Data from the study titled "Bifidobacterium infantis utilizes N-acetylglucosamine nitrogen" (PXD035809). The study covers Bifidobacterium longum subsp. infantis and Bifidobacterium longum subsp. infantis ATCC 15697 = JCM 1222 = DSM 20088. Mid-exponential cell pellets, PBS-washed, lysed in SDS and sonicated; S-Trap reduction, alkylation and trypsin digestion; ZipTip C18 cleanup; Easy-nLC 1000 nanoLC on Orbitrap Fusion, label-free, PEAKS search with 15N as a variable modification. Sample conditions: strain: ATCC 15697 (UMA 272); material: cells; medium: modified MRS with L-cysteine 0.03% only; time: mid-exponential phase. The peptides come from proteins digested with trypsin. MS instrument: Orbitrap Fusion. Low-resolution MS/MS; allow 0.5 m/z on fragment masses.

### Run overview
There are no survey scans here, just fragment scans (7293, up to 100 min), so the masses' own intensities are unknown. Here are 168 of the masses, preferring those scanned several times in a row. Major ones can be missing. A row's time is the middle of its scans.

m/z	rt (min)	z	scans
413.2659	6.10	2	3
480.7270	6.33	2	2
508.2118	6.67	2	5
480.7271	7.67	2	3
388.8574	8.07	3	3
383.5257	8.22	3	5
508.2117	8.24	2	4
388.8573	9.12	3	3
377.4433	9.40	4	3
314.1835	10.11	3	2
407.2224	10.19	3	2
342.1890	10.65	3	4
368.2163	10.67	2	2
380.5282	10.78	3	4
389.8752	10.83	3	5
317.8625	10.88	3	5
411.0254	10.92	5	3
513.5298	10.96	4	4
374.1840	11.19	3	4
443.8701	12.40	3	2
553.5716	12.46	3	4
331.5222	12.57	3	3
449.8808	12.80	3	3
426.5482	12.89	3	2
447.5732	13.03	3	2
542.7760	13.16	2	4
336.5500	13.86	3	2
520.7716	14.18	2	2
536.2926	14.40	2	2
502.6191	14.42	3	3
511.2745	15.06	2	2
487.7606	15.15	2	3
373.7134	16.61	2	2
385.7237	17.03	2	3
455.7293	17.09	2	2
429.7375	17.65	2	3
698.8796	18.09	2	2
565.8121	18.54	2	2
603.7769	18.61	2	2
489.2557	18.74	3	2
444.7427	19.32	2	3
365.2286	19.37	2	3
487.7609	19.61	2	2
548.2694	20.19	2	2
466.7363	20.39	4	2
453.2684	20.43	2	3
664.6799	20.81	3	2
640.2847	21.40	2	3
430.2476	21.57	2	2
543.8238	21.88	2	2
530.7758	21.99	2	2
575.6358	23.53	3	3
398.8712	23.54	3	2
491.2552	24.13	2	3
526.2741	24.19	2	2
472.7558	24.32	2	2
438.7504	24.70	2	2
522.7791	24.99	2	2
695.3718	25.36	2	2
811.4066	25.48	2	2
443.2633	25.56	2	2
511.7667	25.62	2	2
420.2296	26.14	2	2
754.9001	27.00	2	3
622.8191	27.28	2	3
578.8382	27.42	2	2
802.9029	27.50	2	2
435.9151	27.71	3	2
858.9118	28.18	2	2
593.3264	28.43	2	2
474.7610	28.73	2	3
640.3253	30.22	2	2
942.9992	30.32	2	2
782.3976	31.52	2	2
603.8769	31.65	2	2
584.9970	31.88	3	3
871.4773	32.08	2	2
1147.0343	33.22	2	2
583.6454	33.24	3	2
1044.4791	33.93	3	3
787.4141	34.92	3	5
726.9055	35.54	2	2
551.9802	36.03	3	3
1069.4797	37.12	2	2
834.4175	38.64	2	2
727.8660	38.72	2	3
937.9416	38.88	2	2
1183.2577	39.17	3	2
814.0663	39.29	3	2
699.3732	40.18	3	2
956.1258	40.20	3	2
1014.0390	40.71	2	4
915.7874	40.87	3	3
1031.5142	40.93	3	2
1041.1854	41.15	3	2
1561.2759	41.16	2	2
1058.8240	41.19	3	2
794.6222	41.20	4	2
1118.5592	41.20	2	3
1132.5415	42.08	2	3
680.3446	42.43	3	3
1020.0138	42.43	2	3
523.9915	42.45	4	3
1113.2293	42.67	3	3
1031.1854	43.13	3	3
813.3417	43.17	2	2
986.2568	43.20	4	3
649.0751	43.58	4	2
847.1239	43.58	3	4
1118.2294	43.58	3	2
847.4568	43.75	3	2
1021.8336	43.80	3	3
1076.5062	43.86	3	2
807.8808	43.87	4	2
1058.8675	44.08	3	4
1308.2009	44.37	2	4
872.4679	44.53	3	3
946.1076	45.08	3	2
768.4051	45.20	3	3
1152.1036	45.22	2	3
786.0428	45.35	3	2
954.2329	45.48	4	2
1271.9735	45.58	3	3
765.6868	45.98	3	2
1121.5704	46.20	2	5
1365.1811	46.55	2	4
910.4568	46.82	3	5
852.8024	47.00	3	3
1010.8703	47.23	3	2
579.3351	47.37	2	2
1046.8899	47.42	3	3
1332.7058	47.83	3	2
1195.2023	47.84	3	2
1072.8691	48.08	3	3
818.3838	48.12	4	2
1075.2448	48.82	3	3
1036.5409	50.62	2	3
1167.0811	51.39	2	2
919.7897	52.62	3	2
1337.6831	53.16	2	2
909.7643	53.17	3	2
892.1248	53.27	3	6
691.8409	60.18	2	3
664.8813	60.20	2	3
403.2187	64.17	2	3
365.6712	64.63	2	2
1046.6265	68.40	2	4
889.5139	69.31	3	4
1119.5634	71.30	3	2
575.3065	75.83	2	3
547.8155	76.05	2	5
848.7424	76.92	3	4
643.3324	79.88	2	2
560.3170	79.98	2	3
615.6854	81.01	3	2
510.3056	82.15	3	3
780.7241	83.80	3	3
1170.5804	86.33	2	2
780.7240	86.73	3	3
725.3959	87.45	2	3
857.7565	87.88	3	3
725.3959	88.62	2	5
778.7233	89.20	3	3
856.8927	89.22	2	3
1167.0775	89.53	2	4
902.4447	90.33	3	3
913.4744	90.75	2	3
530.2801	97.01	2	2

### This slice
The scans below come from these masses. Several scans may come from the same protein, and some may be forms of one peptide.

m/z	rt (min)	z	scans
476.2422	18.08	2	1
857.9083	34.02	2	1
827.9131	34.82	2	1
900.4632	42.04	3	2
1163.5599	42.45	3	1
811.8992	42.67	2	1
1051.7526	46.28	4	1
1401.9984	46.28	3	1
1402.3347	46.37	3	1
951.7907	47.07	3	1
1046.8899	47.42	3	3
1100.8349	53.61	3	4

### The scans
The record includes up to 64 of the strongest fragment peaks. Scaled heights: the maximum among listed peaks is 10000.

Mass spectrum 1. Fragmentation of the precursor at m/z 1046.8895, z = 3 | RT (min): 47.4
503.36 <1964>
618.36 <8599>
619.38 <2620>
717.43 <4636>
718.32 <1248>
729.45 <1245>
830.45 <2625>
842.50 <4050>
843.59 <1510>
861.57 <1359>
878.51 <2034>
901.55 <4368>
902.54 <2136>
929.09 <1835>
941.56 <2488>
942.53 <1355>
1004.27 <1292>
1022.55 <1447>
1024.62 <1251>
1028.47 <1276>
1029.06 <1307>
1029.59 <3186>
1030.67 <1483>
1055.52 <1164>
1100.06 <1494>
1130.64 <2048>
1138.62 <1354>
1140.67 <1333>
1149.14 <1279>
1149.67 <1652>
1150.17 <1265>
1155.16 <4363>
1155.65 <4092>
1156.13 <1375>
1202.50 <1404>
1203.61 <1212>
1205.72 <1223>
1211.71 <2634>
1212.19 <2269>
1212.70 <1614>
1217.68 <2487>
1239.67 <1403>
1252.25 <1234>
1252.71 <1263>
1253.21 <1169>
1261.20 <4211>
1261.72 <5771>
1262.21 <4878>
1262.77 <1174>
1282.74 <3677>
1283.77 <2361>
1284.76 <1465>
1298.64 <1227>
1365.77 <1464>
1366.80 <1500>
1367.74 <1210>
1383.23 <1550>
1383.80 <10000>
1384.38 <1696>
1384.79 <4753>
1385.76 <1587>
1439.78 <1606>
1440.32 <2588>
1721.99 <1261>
Interpreted peaks:
* 503.36 = y4
* 618.36 = y5
* 717.43 = y6
* 901.55 = y8
* 1029.59 = y9
* 1130.64 = y10
* 1217.68 = y11
* 878.51 = y17²⁺
* 929.09 = y18²⁺
* 1100.06 = y21²⁺
* 1149.14 = y22²⁺
* 1205.72 = y23²⁺
* 1262.21 = y24²⁺
* 729.45 = b8
* 842.50 = b9
* 941.56 = b10
* 1282.74 = b13
* 1383.80 = b14
* 1721.99 = b18
* 861.57 = b18²⁺
* 1155.16 = b24²⁺
* 1211.71 = b25²⁺
* 1261.20 = b26²⁺
* 1383.23 = b28²⁺
* 1439.78 = b29²⁺
* 1365.77 = b14-H2O
* 1366.80 = b14-NH3
* 1252.25 = b26-H2O²⁺
* 1055.52 = b11 or b22²⁺
* 619.38 = y5 M+1
* 718.32 = y6 M+1
* 843.59 = b9 M+1
* 902.54 = y8 M+1
* 942.53 = b10 M+1
* 1030.67 = y9 M+1
* 1283.77 = b13 M+1
* 1367.74 = b14-NH3 M+1
Proposed sequence: AGADVTTLIVNNLTPAAVAESTQALVDEINK
Reliability: 99%

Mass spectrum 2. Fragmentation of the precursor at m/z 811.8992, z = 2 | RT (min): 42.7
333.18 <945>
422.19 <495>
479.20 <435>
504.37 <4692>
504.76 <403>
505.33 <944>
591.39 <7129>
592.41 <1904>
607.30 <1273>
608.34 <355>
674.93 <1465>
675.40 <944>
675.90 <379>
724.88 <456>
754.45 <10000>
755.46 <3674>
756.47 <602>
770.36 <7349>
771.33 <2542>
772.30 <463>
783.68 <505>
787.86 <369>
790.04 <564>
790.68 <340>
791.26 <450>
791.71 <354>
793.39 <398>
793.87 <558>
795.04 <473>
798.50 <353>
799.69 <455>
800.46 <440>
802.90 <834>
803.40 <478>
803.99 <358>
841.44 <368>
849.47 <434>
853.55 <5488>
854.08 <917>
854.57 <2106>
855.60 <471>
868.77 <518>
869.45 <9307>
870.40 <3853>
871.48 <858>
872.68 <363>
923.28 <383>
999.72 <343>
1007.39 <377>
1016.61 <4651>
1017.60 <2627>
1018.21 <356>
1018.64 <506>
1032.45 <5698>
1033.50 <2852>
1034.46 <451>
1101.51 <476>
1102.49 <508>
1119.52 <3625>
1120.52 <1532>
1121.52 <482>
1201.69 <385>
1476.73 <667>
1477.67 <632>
Interpreted peaks:
* 504.37 = y4
* 591.39 = y5
* 754.45 = y6
* 853.55 = y7
* 1016.61 = y8
* 1201.69 = y10
* 674.93 = y11²⁺
* 422.19 = b3
* 479.20 = b4
* 607.30 = b5
* 770.36 = b6
* 869.45 = b7
* 1032.45 = b8
* 1119.52 = b9
* 1476.73 = b12
* 1101.51 = b9-H2O
* 1102.49 = b9-NH3
* 841.44 = a7
* 802.90 = p-H2O²⁺
* 592.41 = y5 M+1
* 608.34 = b5 M+1
* 755.46 = y6 M+1
* 771.33 = b6 M+1
* 870.40 = b7 M+1
* 1017.60 = y8 M+1
* 1033.50 = b8 M+1
* 1120.52 = b9 M+1
* 1477.67 = b12 M+1
Proposed sequence: [-17.0265]-QYFGQYVYSPLFK
Reliability: 99%

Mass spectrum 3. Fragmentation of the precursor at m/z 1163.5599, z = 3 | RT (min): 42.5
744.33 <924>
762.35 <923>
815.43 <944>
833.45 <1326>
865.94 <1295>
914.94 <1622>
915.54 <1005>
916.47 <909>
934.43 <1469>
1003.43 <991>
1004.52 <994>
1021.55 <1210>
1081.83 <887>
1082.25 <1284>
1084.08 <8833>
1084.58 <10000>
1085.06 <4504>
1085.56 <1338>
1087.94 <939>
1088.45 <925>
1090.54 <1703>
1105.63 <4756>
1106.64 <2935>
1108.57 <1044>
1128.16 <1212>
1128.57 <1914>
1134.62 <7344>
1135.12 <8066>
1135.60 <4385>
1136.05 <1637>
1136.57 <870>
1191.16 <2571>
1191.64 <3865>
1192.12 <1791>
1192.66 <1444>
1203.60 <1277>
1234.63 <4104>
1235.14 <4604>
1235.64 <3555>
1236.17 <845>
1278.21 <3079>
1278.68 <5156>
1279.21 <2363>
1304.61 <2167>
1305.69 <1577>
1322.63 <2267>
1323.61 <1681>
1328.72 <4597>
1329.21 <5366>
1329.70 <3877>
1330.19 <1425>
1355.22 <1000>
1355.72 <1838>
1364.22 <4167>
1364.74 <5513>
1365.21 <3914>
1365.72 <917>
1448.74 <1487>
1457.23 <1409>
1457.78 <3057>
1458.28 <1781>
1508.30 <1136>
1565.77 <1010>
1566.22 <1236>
Interpreted peaks:
* 1105.63 = y10
* 1234.63 = y11
* 914.94 = y16²⁺
* 1084.08 = y19²⁺
* 1134.62 = y20²⁺
* 1191.16 = y21²⁺
* 1278.21 = y23²⁺
* 1328.72 = y24²⁺
* 1364.22 = y25²⁺
* 1457.23 = y26²⁺
* 762.35 = b6
* 833.45 = b7
* 934.43 = b8
* 1021.55 = b9
* 1108.57 = b10
* 1322.63 = b12
* 1128.16 = b20²⁺
* 744.33 = b6-H2O
* 1003.43 = b9-H2O
* 1090.54 = b10-H2O
* 1203.60 = b11-H2O
* 1304.61 = b12-H2O
* 1106.64 = y10 M+1
* 1323.61 = b12 M+1
Proposed sequence: DIMDTWATSSLTPQIVTHWAEPDEASQALFK
Reliability: 90%

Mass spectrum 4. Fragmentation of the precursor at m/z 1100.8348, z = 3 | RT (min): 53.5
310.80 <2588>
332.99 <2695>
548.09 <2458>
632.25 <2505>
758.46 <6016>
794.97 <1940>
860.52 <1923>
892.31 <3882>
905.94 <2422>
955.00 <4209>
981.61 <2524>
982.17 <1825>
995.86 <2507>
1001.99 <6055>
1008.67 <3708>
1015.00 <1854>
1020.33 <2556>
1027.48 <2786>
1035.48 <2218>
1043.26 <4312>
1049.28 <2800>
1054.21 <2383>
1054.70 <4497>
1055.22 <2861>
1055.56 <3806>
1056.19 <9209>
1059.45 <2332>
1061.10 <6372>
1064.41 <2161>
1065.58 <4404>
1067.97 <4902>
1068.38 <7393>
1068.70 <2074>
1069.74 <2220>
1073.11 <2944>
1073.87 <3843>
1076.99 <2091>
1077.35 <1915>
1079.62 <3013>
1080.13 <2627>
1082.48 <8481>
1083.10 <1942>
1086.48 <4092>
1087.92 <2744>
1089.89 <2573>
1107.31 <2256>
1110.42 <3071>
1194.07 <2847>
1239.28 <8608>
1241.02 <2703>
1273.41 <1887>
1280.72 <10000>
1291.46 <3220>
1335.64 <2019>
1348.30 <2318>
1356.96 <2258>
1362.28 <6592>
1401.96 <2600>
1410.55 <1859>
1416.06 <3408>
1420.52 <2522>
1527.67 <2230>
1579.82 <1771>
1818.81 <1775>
Interpreted peaks: none
Proposed sequence: not identified

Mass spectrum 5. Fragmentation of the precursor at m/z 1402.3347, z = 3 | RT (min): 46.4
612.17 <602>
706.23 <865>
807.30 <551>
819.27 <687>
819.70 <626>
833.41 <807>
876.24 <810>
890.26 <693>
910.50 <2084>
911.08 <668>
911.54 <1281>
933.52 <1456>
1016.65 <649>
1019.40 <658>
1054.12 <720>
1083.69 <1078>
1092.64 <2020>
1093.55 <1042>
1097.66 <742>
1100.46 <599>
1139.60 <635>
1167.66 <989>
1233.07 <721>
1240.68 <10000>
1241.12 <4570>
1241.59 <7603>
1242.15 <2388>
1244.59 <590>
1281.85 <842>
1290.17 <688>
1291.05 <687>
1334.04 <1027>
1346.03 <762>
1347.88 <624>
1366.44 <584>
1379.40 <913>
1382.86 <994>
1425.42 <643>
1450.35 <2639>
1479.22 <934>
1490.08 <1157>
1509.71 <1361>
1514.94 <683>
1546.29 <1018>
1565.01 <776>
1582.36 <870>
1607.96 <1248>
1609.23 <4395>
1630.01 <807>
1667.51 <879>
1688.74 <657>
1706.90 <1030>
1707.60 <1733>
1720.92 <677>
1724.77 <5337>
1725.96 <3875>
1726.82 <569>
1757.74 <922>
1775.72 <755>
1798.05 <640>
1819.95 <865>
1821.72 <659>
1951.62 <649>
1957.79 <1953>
Interpreted peaks:
* 933.52 = y9
* 1167.66 = y11
* 1819.95 = y17
* 910.50 = y17²⁺
* 1240.68 = y23²⁺
* 1290.17 = y24²⁺
* 1720.92 = y31²⁺
* 1724.77 = b15
* 1706.90 = b15-H2O
* 1725.96 = b15 M+1
Proposed sequence: YDVEGISQELFDQTVPTVFSEPQVDNVAYDLPDFAGAK isolated at M+1
Reliability: 55%
Also possible: other - 45%

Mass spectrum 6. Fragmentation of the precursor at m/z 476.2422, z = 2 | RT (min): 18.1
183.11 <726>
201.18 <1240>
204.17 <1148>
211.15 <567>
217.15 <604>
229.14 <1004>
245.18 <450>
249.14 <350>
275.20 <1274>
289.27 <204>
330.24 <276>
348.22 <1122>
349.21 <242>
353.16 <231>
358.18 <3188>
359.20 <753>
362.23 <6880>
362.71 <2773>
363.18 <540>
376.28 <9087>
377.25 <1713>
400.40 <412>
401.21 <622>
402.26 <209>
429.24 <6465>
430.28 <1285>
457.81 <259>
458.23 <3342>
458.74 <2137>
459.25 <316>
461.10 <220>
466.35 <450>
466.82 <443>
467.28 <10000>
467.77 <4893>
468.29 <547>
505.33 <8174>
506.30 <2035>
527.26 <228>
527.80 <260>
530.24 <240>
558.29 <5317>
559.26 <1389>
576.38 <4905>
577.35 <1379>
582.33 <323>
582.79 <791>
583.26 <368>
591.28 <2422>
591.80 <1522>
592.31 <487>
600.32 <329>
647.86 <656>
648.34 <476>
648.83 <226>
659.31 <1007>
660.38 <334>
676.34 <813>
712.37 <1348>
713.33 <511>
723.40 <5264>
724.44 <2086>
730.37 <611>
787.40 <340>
Interpreted peaks:
* 204.17 = y2
* 275.20 = y3
* 505.33 = y5
* 576.38 = y6
* 723.40 = y7
* 362.23 = y7²⁺
* 229.14 = b2
* 211.15 = b2-H2O
* 358.18 = b3-H2O
* 429.24 = b4-H2O
* 558.29 = b5-H2O
* 659.31 = b6-H2O
* 730.37 = b7-H2O
* 787.40 = b8-H2O
* 201.18 = a2
* 348.22 = a3
* 376.28 = y4 or b3
* 467.28 = p-H2O²⁺
* 430.28 = b4-H2O M+1
* 506.30 = y5 M+1
* 559.26 = b5-H2O M+1
* 577.35 = y6 M+1
* 660.38 = b6-H2O M+1
* 724.44 = y7 M+1
Proposed sequence: EVFAETAGK
Reliability: 99%

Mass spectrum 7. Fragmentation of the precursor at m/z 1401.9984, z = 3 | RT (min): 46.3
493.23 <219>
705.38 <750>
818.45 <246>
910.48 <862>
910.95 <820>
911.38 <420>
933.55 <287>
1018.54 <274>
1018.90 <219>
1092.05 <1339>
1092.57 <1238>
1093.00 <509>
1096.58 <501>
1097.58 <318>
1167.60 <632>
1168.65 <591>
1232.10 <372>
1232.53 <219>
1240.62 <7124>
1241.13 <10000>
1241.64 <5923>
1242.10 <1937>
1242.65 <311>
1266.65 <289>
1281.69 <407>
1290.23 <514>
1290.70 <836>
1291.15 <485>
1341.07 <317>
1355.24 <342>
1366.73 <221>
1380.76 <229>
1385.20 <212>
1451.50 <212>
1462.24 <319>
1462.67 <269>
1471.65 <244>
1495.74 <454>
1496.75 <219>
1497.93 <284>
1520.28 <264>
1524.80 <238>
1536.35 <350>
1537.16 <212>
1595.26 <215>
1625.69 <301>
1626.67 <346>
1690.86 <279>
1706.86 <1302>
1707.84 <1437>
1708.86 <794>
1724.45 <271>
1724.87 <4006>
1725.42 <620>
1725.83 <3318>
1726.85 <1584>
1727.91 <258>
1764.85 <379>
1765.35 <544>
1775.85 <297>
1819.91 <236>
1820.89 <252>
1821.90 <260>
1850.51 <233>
Interpreted peaks:
* 493.23 = y5
* 705.38 = y7
* 818.45 = y8
* 933.55 = y9
* 1096.58 = y10
* 1167.60 = y11
* 1266.65 = y12
* 1380.76 = y13
* 1495.74 = y14
* 1819.91 = y17
* 910.48 = y17²⁺
* 1018.54 = y19²⁺
* 1092.05 = y20²⁺
* 1240.62 = y23²⁺
* 1290.23 = y24²⁺
* 1462.24 = y27²⁺
* 1524.80 = b13
* 1625.69 = b14
* 1724.87 = b15
* 1355.24 = b24²⁺
* 1706.86 = b15-H2O
* 1097.58 = y10 M+1
* 1168.65 = y11 M+1
* 1626.67 = b14 M+1
Proposed sequence: YDVEGISQELFDQTVPTVFSEPQVDNVAYDLPDFAGAK
Reliability: 99%

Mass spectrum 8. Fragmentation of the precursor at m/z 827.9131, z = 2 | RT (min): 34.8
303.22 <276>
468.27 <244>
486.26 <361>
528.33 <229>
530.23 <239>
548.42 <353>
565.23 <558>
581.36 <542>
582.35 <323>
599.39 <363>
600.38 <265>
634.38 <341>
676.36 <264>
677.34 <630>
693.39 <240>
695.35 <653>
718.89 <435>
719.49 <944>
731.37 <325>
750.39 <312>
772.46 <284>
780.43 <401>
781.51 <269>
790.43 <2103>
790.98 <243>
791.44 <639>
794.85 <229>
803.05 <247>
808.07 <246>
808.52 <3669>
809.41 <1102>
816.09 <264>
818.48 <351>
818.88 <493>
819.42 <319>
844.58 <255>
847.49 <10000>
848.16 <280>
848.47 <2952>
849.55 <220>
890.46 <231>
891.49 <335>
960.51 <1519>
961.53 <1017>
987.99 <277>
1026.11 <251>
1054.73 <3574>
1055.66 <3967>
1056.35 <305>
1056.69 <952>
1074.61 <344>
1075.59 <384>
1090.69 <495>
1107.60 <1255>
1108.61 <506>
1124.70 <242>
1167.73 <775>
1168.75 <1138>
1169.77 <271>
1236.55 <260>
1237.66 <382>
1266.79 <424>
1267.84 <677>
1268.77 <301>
Interpreted peaks:
* 303.22 = y2
* 565.23 = y4
* 693.39 = y5
* 750.39 = y6
* 847.49 = y7
* 960.51 = y8
* 1107.60 = y9
* 1236.55 = y10
* 695.35 = b6
* 808.52 = b7
* 1090.69 = b10
* 1237.66 = b11
* 676.36 = y5-NH3
* 530.23 = b5-H2O
* 677.34 = b6-H2O
* 790.43 = b7-H2O
* 780.43 = a7
* 809.41 = b7 M+1
* 961.53 = y8 M+1
* 1108.61 = y9 M+1
Proposed sequence: VFATEFLPGQFDQR
Reliability: 99%

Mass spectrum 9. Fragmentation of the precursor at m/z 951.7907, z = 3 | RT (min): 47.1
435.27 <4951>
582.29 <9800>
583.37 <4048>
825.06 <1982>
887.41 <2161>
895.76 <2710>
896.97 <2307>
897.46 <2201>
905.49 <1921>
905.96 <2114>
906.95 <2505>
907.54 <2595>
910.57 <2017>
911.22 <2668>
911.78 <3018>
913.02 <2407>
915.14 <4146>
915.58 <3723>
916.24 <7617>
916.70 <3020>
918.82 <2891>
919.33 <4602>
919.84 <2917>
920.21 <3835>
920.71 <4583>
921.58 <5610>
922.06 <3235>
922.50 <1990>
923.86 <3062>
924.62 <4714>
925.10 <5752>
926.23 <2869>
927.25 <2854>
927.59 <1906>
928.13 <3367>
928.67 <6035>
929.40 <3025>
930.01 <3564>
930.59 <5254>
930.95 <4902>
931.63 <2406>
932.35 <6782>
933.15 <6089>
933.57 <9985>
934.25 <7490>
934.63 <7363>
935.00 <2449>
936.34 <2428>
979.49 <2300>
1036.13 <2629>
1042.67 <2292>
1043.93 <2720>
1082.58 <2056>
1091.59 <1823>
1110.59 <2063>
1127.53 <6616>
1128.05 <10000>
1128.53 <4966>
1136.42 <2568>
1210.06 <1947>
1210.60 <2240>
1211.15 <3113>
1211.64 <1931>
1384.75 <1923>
Interpreted peaks:
* 435.27 = y3
* 582.29 = y4
* 897.46 = y7
* 1384.75 = b14
* 1043.93 = b20²⁺
* 1210.06 = b23²⁺
* 1136.42 = b22²⁺ or y10-H2O
* 583.37 = y4 M+1
Proposed sequence: AAGETLDLDAVQEAWESGIESVFPYR
Reliability: 60%
Also possible: other - 40%

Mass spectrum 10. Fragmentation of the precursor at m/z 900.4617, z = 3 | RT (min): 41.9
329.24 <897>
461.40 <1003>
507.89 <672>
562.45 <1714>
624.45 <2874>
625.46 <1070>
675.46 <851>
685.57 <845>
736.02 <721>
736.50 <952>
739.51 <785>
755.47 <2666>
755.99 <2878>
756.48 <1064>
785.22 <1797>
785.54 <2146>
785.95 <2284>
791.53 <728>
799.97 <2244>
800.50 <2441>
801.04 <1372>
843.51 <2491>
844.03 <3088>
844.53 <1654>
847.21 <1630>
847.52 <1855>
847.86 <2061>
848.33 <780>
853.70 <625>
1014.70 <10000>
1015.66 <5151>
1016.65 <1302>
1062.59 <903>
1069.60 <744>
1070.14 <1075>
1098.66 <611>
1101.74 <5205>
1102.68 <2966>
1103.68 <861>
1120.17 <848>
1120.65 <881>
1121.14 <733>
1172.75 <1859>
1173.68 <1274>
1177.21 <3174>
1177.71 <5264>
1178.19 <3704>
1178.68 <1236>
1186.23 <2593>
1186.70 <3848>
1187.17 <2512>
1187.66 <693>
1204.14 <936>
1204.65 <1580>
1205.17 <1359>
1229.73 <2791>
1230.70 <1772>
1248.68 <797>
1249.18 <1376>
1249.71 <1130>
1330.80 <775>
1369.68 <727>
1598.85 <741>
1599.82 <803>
Interpreted peaks:
* 461.40 = y4
* 562.45 = y5
* 675.46 = y6
* 1014.70 = y9
* 507.89 = y9²⁺
* 1101.74 = y10
* 1172.75 = y11
* 1229.73 = y12
* 1330.80 = y13
* 1186.23 = y23²⁺
* 329.24 = b3
* 624.45 = b6
* 739.51 = b7
* 1098.66 = b10
* 1369.68 = b13
* 685.57 = b13²⁺
* 736.02 = b14²⁺
* 1598.85 = b16
* 799.97 = b16²⁺
* 843.51 = b17²⁺
* 1069.60 = b21²⁺
* 1120.17 = b22²⁺
* 1248.68 = b24²⁺
* 1177.21 = y23-H2O²⁺
* 755.47 = b15-H2O²⁺
* 625.46 = b6 M+1
* 1015.66 = y9 M+1
* 1102.68 = y10 M+1
* 1173.68 = y11 M+1
* 1230.70 = y12 M+1
* 1599.82 = b16 M+1
Proposed sequence: AAWPVVDPYVEAATGASPELLTWAGK
Reliability: 99%

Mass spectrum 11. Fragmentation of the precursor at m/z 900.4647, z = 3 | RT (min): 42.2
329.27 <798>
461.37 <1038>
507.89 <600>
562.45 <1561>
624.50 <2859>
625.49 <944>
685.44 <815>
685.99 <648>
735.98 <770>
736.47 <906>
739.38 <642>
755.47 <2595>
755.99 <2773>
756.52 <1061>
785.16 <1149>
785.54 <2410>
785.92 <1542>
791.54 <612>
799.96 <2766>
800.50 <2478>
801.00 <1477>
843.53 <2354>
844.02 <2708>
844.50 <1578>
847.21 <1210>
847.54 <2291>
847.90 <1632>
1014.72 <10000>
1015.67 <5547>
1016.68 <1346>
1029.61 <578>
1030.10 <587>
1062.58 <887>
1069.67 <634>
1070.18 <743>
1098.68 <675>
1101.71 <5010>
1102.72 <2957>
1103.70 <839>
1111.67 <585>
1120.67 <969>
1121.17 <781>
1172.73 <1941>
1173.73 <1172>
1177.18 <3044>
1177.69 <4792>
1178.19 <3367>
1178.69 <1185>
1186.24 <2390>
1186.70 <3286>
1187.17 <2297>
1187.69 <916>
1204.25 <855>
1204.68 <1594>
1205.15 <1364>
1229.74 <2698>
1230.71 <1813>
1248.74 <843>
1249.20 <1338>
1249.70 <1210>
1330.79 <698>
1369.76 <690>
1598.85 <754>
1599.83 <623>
Same precursor as scan 10 and at about the same time. The peaks in common include that scan's y5, y9, y9²⁺, y10, y11, y12, y13 and y23²⁺.
Interpreted peaks:
* 461.37 = y4
* 562.45 = y5
* 1014.72 = y9
* 507.89 = y9²⁺
* 1101.71 = y10
* 1172.73 = y11
* 1229.74 = y12
* 1330.79 = y13
* 1186.24 = y23²⁺
* 329.27 = b3
* 624.50 = b6
* 739.38 = b7
* 1098.68 = b10
* 1369.76 = b13
* 685.44 = b13²⁺
* 735.98 = b14²⁺
* 1598.85 = b16
* 799.96 = b16²⁺
* 843.53 = b17²⁺
* 1069.67 = b21²⁺
* 1248.74 = b24²⁺
* 1029.61 = y20-H2O²⁺
* 1177.18 = y23-H2O²⁺
* 755.47 = b15-H2O²⁺
* 1204.25 = b23-H2O²⁺
* 625.49 = b6 M+1
* 1015.67 = y9 M+1
* 1102.72 = y10 M+1
* 1173.73 = y11 M+1
* 1230.71 = y12 M+1
* 1599.83 = b16 M+1
Proposed sequence: AAWPVVDPYVEAATGASPELLTWAGK
Reliability: 90%

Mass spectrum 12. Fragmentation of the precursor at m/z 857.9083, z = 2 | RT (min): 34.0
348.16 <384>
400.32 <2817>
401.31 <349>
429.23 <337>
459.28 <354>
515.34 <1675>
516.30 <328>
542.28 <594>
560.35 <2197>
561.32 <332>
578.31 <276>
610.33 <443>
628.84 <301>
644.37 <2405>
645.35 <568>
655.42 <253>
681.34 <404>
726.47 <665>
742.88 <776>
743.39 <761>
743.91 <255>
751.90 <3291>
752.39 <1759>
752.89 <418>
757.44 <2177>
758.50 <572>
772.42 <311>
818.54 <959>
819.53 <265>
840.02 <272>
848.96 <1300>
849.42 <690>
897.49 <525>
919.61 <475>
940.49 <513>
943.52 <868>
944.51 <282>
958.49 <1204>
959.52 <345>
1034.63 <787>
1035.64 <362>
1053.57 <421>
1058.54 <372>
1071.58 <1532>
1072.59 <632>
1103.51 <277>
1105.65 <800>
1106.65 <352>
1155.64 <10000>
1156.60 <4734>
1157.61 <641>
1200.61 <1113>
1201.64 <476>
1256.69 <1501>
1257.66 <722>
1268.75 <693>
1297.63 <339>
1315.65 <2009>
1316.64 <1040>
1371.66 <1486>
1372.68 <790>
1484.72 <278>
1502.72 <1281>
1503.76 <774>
Interpreted peaks:
* 400.32 = y4
* 515.34 = y5
* 644.37 = y6
* 757.44 = y7
* 943.52 = y8
* 1058.54 = y9
* 1155.64 = y10
* 578.31 = y10²⁺
* 1256.69 = y11
* 628.84 = y11²⁺
* 1371.66 = y12
* 1502.72 = y13
* 751.90 = y13²⁺
* 459.28 = b4
* 560.35 = b5
* 772.42 = b7
* 958.49 = b8
* 1071.58 = b9
* 1200.61 = b10
* 1315.65 = b11
* 1484.72 = y13-H2O
* 542.28 = b5-H2O
* 940.49 = b8-H2O
* 1053.57 = b9-H2O
* 1297.63 = b11-H2O
* 848.96 = p-H2O²⁺
* 401.31 = y4 M+1
* 516.30 = y5 M+1
* 561.32 = b5 M+1
* 645.35 = y6 M+1
* 758.50 = y7 M+1
* 944.51 = y8 M+1
* 959.52 = b8 M+1
* 1072.59 = b9 M+1
* 1156.60 = y10 M+1
* 1201.64 = b10 M+1
* 1257.66 = y11 M+1
* 1316.64 = b11 M+1
* 1372.68 = y12 M+1
* 1503.76 = y13 M+1
Proposed sequence: IVMDTPDWIEDPAGR
Reliability: 99%

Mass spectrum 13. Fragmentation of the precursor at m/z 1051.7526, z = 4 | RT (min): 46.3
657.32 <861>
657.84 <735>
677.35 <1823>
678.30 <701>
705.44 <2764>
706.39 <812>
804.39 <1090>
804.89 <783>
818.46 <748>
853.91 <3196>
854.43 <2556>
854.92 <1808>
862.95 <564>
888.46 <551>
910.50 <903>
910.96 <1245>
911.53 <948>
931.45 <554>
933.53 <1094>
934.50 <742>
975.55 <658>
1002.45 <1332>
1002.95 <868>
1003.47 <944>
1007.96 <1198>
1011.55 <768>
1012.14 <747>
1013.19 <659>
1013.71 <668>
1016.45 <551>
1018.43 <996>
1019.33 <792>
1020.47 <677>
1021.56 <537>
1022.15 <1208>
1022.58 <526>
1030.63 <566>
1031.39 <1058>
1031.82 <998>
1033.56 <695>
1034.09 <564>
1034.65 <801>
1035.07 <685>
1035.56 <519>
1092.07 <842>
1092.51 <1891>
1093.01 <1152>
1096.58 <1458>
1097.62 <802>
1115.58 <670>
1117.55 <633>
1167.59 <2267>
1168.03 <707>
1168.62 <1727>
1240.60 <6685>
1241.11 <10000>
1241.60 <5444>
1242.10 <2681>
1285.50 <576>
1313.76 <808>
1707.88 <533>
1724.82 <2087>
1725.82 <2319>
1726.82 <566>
The same neutral mass as scan 7, in a different charge state and at about the same time. Shared peaks include scan 7's y8, y9, y10, y11, y17²⁺, y19²⁺, y20²⁺ and y23²⁺.
Interpreted peaks:
* 705.44 = y7
* 818.46 = y8
* 933.53 = y9
* 1096.58 = y10
* 1167.59 = y11
* 910.50 = y17²⁺
* 1018.43 = y19²⁺
* 1092.51 = y20²⁺
* 1240.60 = y23²⁺
* 677.35 = b6
* 1724.82 = b15
* 911.53 = b16²⁺
* 1117.55 = b10-NH3
* 1707.88 = b15-NH3
* 678.30 = b6 M+1
* 706.39 = y7 M+1
* 934.50 = y9 M+1
* 1097.62 = y10 M+1
* 1725.82 = b15 M+1
Proposed sequence: YDVEGISQELFDQTVPTVFSEPQVDNVAYDLPDFAGAK
Reliability: 90%

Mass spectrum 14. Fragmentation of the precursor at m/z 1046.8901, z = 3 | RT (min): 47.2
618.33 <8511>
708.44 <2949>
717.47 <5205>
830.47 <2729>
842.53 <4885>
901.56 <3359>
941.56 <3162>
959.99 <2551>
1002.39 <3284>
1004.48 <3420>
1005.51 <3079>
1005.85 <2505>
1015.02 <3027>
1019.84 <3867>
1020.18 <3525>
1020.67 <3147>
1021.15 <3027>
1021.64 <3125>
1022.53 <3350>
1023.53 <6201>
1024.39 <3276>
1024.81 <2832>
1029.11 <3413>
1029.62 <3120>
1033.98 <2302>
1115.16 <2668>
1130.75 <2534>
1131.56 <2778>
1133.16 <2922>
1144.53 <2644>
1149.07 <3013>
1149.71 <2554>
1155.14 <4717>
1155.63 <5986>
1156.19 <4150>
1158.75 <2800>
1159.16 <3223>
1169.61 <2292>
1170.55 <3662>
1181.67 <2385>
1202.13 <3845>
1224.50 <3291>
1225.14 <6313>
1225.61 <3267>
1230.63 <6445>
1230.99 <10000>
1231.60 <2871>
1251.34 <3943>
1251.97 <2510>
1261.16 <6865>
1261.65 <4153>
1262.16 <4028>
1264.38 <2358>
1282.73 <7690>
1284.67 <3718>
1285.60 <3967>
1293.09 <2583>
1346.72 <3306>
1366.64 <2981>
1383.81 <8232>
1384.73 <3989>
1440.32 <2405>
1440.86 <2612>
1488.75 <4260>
Same precursor as scan 1 and at about the same time. Shared peaks include that scan's b24²⁺, b26²⁺, y5, y6, y8, y9, y10 and y22²⁺.
Interpreted peaks:
* 618.33 = y5
* 717.47 = y6
* 830.47 = y7
* 901.56 = y8
* 1029.62 = y9
* 1130.75 = y10
* 1346.72 = y12
* 1149.07 = y22²⁺
* 842.53 = b9
* 941.56 = b10
* 1169.61 = b12
* 1282.73 = b13
* 1383.81 = b14
* 1155.14 = b24²⁺
* 1261.16 = b26²⁺
* 1384.73 = b14 M+1
Proposed sequence: AGADVTTLIVNNLTPAAVAESTQALVDEINK
Reliability: 90%

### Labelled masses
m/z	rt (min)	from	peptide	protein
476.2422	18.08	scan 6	EVFAETAGK	valS
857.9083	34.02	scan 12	IVMDTPDWIEDPAGR	valS
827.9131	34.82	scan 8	VFATEFLPGQFDQR	Phosphoribosylformylglycinamidine synthase (B7GU65)
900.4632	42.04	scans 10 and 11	AAWPVVDPYVEAATGASPELLTWAGK	valS
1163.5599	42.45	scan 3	DIMDTWATSSLTPQIVTHWAEPDEASQALFK	valS
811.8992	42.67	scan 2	[-17.0265]-QYFGQYVYSPLFK	valS
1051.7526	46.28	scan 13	YDVEGISQELFDQTVPTVFSEPQVDNVAYDLPDFAGAK	Phosphoribosylformylglycinamidine synthase (B7GU65)
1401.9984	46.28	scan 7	YDVEGISQELFDQTVPTVFSEPQVDNVAYDLPDFAGAK	Phosphoribosylformylglycinamidine synthase (B7GU65)
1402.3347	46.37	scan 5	YDVEGISQELFDQTVPTVFSEPQVDNVAYDLPDFAGAK isolated at M+1 (uncertain)	Phosphoribosylformylglycinamidine synthase (B7GU65), if the peptide is right
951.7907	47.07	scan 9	AAGETLDLDAVQEAWESGIESVFPYR (uncertain)	Phosphoribosylformylglycinamidine synthase (B7GU65), if the peptide is right
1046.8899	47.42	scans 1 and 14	AGADVTTLIVNNLTPAAVAESTQALVDEINK	Phosphoribosylformylglycinamidine synthase (B7GU65)
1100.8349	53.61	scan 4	not assigned	-

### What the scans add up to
- Scans 1, 7, 8, 13 and 14: 3 peptides of Phosphoribosylformylglycinamidine synthase (Blon_1941, B7GU65). These scans cover residues 42-93 and 1003-1033 of its 1244 residues. Scans 5 and 9 may belong here too.
- Scans 2, 3, 6, 10, 11 and 12: 5 peptides of Valine--tRNA ligase (valS, B7GTW0). These scans cover residues 275-287, 338-361, 518-548 and 797-822 of its 911 residues.